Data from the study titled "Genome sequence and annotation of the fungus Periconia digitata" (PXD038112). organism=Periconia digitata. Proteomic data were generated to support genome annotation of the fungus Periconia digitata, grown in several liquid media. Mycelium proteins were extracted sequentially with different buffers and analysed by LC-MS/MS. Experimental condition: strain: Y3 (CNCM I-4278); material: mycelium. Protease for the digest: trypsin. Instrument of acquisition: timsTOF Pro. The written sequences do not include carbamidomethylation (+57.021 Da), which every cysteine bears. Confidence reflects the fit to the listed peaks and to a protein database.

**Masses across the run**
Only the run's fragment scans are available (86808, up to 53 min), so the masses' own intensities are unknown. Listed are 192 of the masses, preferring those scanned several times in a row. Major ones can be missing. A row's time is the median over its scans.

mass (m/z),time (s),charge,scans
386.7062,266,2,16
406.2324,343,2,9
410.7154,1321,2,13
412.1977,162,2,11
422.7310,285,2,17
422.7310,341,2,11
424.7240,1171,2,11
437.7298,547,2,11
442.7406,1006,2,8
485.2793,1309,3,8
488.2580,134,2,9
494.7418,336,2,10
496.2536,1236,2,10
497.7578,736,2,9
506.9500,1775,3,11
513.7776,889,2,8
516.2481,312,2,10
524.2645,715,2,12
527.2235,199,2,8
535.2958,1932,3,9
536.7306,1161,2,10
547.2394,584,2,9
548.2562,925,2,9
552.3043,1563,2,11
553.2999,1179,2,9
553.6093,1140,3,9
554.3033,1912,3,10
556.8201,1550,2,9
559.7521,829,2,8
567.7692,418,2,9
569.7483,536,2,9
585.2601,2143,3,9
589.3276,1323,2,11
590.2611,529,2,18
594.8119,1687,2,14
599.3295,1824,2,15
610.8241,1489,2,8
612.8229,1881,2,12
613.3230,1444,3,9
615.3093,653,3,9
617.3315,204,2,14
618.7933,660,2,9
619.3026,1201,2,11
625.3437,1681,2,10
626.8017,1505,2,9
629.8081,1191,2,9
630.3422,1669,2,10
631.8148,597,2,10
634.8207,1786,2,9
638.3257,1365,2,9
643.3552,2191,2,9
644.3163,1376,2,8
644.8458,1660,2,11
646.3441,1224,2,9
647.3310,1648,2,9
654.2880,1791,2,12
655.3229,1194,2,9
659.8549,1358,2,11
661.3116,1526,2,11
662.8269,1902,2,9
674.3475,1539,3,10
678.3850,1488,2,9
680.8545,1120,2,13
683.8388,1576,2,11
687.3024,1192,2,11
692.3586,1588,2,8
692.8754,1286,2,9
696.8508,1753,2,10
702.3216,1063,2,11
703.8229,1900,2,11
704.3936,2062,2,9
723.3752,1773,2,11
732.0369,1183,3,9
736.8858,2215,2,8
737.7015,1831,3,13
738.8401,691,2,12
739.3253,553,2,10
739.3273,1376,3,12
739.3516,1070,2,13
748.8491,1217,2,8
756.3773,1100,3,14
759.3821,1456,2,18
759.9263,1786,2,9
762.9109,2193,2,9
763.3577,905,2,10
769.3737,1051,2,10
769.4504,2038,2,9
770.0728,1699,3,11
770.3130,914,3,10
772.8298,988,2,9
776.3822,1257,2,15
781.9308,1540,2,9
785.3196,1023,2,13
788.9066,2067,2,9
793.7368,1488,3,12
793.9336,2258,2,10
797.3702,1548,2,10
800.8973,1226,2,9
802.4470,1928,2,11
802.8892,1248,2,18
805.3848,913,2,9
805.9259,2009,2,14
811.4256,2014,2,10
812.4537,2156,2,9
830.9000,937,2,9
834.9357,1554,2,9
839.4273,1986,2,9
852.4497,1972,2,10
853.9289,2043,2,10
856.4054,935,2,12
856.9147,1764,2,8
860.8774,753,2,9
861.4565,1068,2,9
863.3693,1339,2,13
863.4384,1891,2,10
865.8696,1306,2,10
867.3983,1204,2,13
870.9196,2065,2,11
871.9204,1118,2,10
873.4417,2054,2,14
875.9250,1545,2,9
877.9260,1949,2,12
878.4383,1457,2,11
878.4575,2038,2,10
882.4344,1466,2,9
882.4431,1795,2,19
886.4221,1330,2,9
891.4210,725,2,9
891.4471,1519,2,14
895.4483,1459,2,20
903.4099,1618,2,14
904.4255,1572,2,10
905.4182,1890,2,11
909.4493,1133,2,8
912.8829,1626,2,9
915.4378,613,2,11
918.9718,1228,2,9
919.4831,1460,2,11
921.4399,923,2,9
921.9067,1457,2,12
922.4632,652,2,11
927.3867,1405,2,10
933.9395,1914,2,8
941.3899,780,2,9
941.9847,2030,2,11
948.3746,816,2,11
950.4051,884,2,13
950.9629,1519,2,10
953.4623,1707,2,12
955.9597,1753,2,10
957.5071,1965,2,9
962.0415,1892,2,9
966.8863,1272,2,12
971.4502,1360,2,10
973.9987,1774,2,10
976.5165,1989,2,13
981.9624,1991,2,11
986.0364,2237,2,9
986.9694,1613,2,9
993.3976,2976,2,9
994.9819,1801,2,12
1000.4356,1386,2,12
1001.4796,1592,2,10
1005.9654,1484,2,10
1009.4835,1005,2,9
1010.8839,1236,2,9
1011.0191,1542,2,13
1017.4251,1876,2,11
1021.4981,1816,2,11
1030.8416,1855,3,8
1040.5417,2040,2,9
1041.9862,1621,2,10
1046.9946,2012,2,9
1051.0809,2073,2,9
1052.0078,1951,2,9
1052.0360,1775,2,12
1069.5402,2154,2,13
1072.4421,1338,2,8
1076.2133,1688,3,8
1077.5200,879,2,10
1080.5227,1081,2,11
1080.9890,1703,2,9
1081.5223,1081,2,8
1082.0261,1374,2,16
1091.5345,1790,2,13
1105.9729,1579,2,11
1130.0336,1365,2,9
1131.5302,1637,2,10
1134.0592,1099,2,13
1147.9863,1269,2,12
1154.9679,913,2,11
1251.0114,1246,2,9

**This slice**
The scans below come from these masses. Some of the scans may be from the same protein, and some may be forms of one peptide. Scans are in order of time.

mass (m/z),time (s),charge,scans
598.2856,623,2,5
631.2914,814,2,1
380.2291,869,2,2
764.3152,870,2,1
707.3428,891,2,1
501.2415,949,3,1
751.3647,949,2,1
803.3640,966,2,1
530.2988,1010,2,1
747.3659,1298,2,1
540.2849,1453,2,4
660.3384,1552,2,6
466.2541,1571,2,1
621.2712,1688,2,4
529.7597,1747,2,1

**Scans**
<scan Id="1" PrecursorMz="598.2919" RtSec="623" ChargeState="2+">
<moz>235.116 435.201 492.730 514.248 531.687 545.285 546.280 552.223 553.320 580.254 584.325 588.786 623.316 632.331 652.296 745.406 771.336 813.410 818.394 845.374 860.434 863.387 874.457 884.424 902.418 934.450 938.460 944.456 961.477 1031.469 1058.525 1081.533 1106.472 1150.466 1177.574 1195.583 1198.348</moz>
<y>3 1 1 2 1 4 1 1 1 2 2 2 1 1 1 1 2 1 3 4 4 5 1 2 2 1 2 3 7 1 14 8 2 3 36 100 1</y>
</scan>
Plausible peptides:
* HPTDTVPDVSK (99%)
Explained peaks:
1195.583	precursor+
1058.525	y10+
961.477	y9+
863.387	b8+
545.285	y5+
860.434	y8+
845.374	b8-H2O+
944.456	b9-H2O+
235.116	b2+
745.406	y7+
1031.469	b10-H2O+

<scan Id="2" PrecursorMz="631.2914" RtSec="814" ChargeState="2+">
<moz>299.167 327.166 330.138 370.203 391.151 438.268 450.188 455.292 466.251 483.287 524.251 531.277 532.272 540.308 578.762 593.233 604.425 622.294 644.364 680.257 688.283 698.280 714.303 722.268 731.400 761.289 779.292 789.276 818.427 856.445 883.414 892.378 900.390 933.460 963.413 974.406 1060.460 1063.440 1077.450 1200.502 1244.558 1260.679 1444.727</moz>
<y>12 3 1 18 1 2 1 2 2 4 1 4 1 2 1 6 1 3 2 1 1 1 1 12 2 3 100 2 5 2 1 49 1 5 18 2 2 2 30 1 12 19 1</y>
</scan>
Plausible peptides:
* AINAIGEECER (99%)
Explained peaks:
779.292	y6+
892.378	y7+
1077.450	y9+
370.203	b4+
963.413	y8+
722.268	y5+
299.167	b3+
593.233	y4+
483.287	b5+
761.289	y6-H2O+
622.294	precursor-H2O++
455.292	a5+
540.308	b6+

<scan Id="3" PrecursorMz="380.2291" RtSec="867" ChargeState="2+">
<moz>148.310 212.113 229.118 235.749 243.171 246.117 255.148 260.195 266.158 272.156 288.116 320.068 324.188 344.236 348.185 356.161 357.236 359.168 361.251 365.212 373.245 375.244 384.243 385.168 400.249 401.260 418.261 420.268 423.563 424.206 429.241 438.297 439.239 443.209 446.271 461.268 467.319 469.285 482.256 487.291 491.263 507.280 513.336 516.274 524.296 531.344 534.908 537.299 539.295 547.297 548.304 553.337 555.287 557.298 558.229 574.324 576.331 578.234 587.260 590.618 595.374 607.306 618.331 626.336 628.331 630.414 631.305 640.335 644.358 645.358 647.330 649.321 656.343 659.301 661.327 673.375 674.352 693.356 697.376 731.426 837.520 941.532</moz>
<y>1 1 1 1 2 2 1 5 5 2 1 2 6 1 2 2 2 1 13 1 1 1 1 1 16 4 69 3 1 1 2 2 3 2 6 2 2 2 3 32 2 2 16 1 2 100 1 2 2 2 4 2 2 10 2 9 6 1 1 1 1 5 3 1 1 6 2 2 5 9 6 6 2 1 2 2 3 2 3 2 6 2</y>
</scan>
Plausible peptides:
* EVIGTLK (85%)
* other (15%)
Explained peaks:
531.344	y5+
418.261	y4+
513.336	y5-H2O+
400.249	y4-H2O+
361.251	y3+
324.188	b3-H2O+
630.414	y6+
260.195	y2+
482.256	b5-H2O+
272.156	internal IGT
243.171	y2-NH3+
229.118	b2+

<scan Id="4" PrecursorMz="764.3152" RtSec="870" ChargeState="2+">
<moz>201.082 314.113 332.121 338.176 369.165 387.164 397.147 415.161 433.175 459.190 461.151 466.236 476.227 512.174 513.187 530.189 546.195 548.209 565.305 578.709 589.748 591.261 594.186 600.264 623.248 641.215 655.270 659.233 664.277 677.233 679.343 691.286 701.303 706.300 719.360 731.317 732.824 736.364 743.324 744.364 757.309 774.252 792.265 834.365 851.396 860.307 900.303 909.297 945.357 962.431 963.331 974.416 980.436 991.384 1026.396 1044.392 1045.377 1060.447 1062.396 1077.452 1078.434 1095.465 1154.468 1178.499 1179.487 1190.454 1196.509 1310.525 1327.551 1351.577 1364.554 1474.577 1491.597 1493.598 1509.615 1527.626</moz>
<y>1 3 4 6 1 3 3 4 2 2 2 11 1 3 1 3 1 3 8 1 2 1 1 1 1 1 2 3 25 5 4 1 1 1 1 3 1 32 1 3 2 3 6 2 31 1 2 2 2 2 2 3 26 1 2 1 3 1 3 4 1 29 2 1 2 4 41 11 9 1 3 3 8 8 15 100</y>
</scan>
Plausible peptides:
* EAMTDEDGNVQYR (99%)
Explained peaks:
1527.626	precursor+
1196.509	y10+
736.364	y6+
851.396	y7+
1095.465	y9+
980.436	y8+
664.277	y11++
466.236	y3+
1310.525	y11-NH3+
1327.551	y11+
565.305	y4+
338.176	y2+
792.265	b7+
677.233	b6+
415.161	b4-H2O+
1077.452	y9-H2O+
679.343	y5+
1190.454	b11+
332.121	b3+
530.189	b5-H2O+
314.113	b3-H2O+
774.252	b7-H2O+
659.233	b6-H2O+
1045.377	b10-NH3+
1062.396	b10+
433.175	b4+
834.365	y7-NH3+
461.151	internal TDED
589.748	y10-H2O++
963.331	b9+
1179.487	y10-NH3+
655.270	y11-H2O++
962.431	y8-H2O+
1178.499	y10-H2O+
1044.392	b10-H2O+
1078.434	y9-NH3+
201.082	b2+
691.286	y12-NH3++

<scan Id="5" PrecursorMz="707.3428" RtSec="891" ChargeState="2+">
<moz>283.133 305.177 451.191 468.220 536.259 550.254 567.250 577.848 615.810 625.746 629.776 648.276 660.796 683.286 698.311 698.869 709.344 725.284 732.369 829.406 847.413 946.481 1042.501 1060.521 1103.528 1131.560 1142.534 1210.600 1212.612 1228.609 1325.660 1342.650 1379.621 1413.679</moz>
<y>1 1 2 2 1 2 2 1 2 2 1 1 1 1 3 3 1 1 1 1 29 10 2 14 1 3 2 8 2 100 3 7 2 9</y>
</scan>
Plausible peptides:
* ANPANVDADQISAK (99%)
Explained peaks:
1228.609	y12+
847.413	y8+
1060.521	y10+
946.481	y9+
1210.600	y12-H2O+
1342.650	y13+
1131.560	y11+
451.191	b5-NH3+
468.220	b5+
1042.501	y10-H2O+
550.254	b6-NH3+
305.177	y3+
829.406	y8-H2O+

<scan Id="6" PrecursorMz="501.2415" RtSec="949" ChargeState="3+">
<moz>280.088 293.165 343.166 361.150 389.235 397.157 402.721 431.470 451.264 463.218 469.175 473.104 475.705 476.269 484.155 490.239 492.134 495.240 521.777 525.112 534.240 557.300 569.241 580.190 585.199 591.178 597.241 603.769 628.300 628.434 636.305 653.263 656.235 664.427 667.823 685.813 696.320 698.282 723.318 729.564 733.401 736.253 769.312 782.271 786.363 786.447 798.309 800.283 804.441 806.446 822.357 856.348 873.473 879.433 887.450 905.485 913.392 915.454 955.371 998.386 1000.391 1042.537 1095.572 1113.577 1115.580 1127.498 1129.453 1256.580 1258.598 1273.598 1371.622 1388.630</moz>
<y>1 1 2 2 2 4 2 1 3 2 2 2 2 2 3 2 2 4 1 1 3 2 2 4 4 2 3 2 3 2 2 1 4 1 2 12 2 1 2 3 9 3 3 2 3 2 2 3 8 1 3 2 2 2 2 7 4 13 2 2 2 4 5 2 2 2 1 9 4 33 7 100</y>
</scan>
Plausible peptides:
* LDCAHTASGISELK (99%)
Explained peaks:
1388.630	y13+
1273.598	y12+
685.813	y13-H2O++
733.401	y7+
1256.580	y12-NH3+
804.441	y8+
905.485	y9+
1371.622	y13-NH3+
1095.572	y11-H2O+
495.240	precursor-H2O+++
913.392	b9+
1042.537	y10+
628.300	y12-H2O++
484.155	internal DCAH
769.312	b7+
597.241	b5+
557.300	y11++
389.235	y3+
1113.577	y11+
786.447	y8-H2O+
402.721	y8++
856.348	b8+
569.241	a5+
361.150	a3+
476.269	y4+
521.777	y10++
698.282	b6+

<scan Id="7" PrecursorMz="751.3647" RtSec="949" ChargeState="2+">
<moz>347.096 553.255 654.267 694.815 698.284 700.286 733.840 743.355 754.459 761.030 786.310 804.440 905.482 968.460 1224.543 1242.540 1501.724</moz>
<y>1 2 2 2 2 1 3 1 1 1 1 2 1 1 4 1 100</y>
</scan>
The same neutral mass as scan 6, in a different charge state and at about the same time. Recurring here: scan 6's b6+, y8+ and y9+.
Plausible peptides:
* LDCAHTASGISELK (90%)
Explained peaks:
1224.543	b12-H2O+
694.815	y13++
804.440	y8+
698.284	b6+
905.482	y9+
1242.540	b12+

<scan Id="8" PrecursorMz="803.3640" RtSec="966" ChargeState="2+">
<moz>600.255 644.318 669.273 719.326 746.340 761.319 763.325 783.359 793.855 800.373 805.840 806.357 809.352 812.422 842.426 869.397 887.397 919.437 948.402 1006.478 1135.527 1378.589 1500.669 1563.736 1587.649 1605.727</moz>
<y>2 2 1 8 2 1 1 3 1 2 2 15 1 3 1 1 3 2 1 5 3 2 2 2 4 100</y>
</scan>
Plausible peptides:
* NLDQESISPTSGSDR (99%)
Explained peaks:
1605.727	precursor+
806.357	y8+
719.326	y7+
1006.478	y10+
783.359	b7-NH3+
887.397	b8+
1135.527	y11+
600.255	b5+
919.437	y9+
746.340	y14++
800.373	b7+
1378.589	y13+
869.397	b8-H2O+
669.273	b6-H2O+

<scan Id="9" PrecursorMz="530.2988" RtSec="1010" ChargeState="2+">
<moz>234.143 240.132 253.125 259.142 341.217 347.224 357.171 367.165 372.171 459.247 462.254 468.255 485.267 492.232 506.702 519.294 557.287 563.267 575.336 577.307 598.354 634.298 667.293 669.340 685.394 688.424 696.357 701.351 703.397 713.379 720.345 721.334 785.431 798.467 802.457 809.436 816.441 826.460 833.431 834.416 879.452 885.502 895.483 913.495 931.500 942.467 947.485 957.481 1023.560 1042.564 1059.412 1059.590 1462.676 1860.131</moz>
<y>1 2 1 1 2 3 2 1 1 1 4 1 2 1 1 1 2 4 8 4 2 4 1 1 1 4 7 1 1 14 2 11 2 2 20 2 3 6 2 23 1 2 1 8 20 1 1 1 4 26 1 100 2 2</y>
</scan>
Plausible peptides:
* KENILDLSK (99%)
Explained peaks:
1059.590	precursor+
931.500	y8+
802.457	y7+
713.379	b6+
575.336	y5+
913.495	b8+
696.357	b6-NH3+
826.460	b7+
688.424	y6+
462.254	y4+
347.224	y3+
598.354	b5+
785.431	y7-NH3+
485.267	b4+
798.467	a7+
341.217	internal NIL
809.436	b7-NH3+
885.502	a8+
240.132	b2-H2O+
234.143	y2+
895.483	b8-H2O+

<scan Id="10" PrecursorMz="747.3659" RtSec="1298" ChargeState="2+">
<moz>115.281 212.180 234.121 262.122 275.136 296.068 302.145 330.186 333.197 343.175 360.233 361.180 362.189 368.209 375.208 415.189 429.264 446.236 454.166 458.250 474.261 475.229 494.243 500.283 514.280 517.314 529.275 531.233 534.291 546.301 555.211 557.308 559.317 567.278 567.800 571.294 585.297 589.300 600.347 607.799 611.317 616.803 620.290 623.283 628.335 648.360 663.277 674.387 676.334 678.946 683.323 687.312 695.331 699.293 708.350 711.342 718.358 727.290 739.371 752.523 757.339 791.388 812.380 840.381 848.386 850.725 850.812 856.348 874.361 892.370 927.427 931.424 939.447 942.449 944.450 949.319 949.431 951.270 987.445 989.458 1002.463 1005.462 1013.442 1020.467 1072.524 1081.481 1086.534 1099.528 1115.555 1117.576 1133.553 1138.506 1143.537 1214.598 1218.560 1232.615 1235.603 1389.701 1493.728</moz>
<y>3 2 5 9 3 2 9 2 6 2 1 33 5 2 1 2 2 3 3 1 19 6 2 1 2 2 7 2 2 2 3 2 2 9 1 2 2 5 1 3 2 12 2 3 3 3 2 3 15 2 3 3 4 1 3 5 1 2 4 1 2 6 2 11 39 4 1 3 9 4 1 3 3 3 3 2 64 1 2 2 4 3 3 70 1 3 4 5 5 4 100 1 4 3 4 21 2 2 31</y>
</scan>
Plausible peptides:
* NFVLATGDSGHTFK (99%)
Explained peaks:
1133.553	y11+
1020.467	y10+
949.431	y9+
848.386	y8+
361.180	b3+
1493.728	precursor+
1232.615	y12+
474.261	b4+
676.334	y6+
616.803	y12++
567.278	y11++
262.122	b2+
333.197	a3+
475.229	y9++
234.121	a2+
589.300	y5+
1099.528	b11+
1115.555	y11-H2O+
1002.463	y10-H2O+
931.424	y9-H2O+
607.799	y12-H2O++
1214.598	y12-H2O+
1081.481	b11-H2O+
628.335	b6-H2O+
944.450	b10-H2O+
343.175	b3-H2O+
514.280	y4-H2O+
571.294	y5-H2O+

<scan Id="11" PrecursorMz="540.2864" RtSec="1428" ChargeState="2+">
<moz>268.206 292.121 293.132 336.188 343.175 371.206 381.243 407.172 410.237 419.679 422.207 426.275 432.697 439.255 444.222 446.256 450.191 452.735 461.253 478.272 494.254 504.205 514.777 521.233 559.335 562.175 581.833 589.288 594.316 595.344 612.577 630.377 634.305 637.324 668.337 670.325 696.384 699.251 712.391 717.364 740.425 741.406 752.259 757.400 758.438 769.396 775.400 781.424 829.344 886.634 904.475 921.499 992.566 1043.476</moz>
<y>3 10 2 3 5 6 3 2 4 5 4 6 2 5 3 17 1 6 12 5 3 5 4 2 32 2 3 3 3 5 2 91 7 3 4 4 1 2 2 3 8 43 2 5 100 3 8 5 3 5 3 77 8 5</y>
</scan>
Plausible peptides:
* SAYQALLDAK (99%)
Explained peaks:
758.438	y7+
630.377	y6+
921.499	y8+
741.406	y7-NH3+
559.335	y5+
446.256	y4+
461.253	y8++
740.425	y7-H2O+
634.305	b6+
452.735	y8-NH3++
371.206	y7-NH3++
504.205	b5-NH3+
904.475	y8-NH3+
521.233	b5+
450.191	b4+

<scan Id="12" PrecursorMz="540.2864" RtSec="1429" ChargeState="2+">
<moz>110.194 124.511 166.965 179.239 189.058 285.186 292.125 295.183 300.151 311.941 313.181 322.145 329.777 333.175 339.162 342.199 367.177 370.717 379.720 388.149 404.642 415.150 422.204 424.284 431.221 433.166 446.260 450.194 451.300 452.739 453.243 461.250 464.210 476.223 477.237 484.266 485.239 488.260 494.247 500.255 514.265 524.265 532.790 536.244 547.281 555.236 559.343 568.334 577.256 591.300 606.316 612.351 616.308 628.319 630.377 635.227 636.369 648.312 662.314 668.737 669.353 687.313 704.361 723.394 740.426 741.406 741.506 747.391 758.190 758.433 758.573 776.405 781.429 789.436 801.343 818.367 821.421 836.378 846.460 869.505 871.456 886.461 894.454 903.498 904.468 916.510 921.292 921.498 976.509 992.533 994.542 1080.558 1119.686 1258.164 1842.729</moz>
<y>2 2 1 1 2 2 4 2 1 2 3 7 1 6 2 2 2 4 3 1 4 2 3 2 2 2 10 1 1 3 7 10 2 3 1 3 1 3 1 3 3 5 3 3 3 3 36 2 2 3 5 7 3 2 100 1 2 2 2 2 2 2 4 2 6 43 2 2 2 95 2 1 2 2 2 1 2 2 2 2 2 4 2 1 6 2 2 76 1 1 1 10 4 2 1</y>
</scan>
Same precursor as scan 11 and at about the same time. The peaks in common include scan 11's b4+, y4+, y5+, y6+, y7+, y8+ and y8++.
Plausible peptides:
* SAYQALLDAK (99%)
Explained peaks:
630.377	y6+
758.433	y7+
921.498	y8+
741.406	y7-NH3+
559.343	y5+
446.260	y4+
461.250	y8++
904.468	y8-NH3+
740.426	y7-H2O+
333.175	y3+
292.125	internal YQ
370.717	y7-H2O++
379.720	y7++
488.260	y9-NH3++
452.739	y8-NH3++
616.308	b6-H2O+
433.166	b4-NH3+
342.199	internal LLD
747.391	b7+
300.151	internal LDA
450.194	b4+
992.533	y9+
903.498	y8-H2O+

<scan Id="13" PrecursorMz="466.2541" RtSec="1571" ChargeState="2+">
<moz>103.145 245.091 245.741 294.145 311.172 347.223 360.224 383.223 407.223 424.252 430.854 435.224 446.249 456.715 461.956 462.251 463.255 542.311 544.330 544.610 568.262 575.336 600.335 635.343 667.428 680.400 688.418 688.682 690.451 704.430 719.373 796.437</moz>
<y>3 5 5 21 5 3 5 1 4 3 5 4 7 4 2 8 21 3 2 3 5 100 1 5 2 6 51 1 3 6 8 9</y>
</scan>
Relative to scan 9, this peptide measures about 128.09 Da lighter. The peaks in common include that scan's y3+, y4+, y5+ and y6+.
Plausible peptides:
* ENILDLSK (95%)
Explained peaks:
575.336	y5+
688.418	y6+
462.251	y4+
568.262	b5-NH3+
347.223	y3+

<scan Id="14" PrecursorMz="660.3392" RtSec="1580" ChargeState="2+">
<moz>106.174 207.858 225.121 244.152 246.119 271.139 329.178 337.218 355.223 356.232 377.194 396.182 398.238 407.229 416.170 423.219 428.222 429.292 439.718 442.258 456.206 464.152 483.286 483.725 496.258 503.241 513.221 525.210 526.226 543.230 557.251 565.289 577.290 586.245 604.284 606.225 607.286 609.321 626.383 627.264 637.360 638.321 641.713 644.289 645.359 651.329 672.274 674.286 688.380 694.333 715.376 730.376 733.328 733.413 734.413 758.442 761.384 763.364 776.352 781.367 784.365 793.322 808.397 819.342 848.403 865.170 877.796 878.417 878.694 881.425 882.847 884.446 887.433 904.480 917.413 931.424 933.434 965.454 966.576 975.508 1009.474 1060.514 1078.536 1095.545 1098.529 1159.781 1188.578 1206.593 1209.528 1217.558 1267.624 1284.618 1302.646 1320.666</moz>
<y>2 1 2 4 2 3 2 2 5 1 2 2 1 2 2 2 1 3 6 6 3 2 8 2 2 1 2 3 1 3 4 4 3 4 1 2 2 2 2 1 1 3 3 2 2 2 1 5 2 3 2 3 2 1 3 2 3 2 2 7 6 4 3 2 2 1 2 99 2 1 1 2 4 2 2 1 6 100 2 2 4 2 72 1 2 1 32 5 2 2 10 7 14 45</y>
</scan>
Plausible peptides:
* IQLSPSEAAEFK (99%)
Explained peaks:
965.454	y9+
878.417	y8+
1078.536	y10+
1188.578	y11-H2O+
781.367	y7+
442.258	b4+
439.718	y8++
1206.593	y11+
1009.474	b10-NH3+
565.289	y5+
808.397	b8-H2O+
456.206	internal PSEAA
694.333	y6+
1060.514	y10-H2O+
609.321	b6-NH3+
651.329	precursor-H2O++
225.121	b2-NH3+
423.219	y3+
763.364	y7-H2O+
337.218	b3-H2O+
329.178	internal QLS

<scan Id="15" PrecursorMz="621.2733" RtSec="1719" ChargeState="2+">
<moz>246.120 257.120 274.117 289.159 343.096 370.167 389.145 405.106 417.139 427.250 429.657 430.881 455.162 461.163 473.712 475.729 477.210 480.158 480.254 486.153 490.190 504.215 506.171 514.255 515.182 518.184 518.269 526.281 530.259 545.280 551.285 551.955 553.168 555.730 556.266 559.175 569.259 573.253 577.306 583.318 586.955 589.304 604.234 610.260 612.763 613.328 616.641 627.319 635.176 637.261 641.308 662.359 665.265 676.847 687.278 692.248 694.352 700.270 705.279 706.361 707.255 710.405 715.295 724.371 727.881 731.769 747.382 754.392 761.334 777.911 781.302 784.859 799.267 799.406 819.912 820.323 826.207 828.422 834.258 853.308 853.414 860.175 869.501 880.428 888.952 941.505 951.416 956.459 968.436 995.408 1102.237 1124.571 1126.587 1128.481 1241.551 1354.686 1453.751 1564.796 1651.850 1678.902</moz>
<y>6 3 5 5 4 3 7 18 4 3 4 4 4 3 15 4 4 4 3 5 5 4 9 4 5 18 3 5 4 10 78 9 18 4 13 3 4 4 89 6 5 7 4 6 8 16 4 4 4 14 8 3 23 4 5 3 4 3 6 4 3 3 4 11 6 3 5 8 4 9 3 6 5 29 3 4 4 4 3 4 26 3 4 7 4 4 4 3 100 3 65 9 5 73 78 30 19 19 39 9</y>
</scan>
Plausible peptides:
* ICDEFPGFTR (99%)
Explained peaks:
968.436	y8+
577.306	y5+
1241.551	precursor+
1128.481	y9+
853.414	y7+
665.265	b5+
518.184	b4+
405.106	internal CDE
637.261	a5+
724.371	y6+
612.763	precursor-NH3++
389.145	b3+
490.190	a4+
289.159	y5++
274.117	b2+
555.730	y9-H2O++
706.361	y6-H2O+
475.729	y8-H2O++
951.416	y8-NH3+
480.254	y4+

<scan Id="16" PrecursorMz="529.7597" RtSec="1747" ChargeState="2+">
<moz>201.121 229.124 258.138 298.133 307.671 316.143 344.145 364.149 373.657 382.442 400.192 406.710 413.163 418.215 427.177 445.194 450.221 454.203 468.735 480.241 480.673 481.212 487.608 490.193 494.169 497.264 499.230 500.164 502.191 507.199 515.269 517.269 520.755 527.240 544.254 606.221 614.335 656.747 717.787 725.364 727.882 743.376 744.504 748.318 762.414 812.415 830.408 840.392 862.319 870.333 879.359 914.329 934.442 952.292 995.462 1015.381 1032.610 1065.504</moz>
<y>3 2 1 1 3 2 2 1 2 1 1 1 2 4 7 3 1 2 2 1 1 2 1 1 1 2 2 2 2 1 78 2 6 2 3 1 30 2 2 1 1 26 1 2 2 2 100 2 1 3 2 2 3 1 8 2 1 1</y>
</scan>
Plausible peptides:
* DLSEVPGWR (99%)
Explained peaks:
830.408	y7+
515.269	y4+
614.335	y5+
743.376	y6+
427.177	b4-H2O+
520.755	precursor-H2O++
418.215	y3+
544.254	b5+
307.671	y5++
445.194	b4+
201.121	a2+
316.143	b3+
298.133	b3-H2O+
725.364	y6-H2O+
258.138	y4++

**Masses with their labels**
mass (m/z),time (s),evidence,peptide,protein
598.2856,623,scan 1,HPTDTVPDVSK,FAD dependent oxidoreductase domain-containing protein (A0A9W4U5C1)
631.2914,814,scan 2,AINAIGEECER,FAD dependent oxidoreductase domain-containing protein (A0A9W4U5C1)
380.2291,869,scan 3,EVIGTLK,Sm domain-containing protein (A0A9W4UIN8)
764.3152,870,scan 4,EAMTDEDGNVQYR,Sm domain-containing protein (A0A9W4UIN8)
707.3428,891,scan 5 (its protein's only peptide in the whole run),ANPANVDADQISAK,SHSP domain-containing protein (A0A9W4UIM8) (rests on one peptide)
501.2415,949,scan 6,LDCAHTASGISELK,FAD dependent oxidoreductase domain-containing protein (A0A9W4U5C1)
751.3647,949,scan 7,LDCAHTASGISELK,FAD dependent oxidoreductase domain-containing protein (A0A9W4U5C1)
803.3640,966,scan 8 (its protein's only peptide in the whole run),NLDQESISPTSGSDR,WSC domain-containing protein (A0A9W4UL80) (rests on one peptide)
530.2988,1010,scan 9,KENILDLSK,Sm domain-containing protein (A0A9W4UIN8)
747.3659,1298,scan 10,NFVLATGDSGHTFK,FAD dependent oxidoreductase domain-containing protein (A0A9W4U5C1)
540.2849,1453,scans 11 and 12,SAYQALLDAK,FAD dependent oxidoreductase domain-containing protein (A0A9W4U5C1)
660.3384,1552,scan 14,IQLSPSEAAEFK,FAD dependent oxidoreductase domain-containing protein (A0A9W4U5C1)
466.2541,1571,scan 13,ENILDLSK,Sm domain-containing protein (A0A9W4UIN8)
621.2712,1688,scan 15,ICDEFPGFTR,FAD dependent oxidoreductase domain-containing protein (A0A9W4U5C1)
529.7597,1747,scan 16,DLSEVPGWR,FAD dependent oxidoreductase domain-containing protein (A0A9W4U5C1)

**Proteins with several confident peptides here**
- Scans 1, 2, 6, 7, 10, 11, 12, 14, 15 and 16: 8 peptides of FAD dependent oxidoreductase domain-containing protein (PDIGIT_LOCUS2574, A0A9W4U5C1). These scans cover residues 95-118, 165-175, 244-255, 279-288, 312-322, 367-380 and 424-432 of its 440 residues.
- Scans 3, 4, 9 and 13: 4 peptides of Sm domain-containing protein (PDIGIT_LOCUS9513, A0A9W4UIN8). These scans cover residues 42-50, 65-71 and 86-98 of its 131 residues.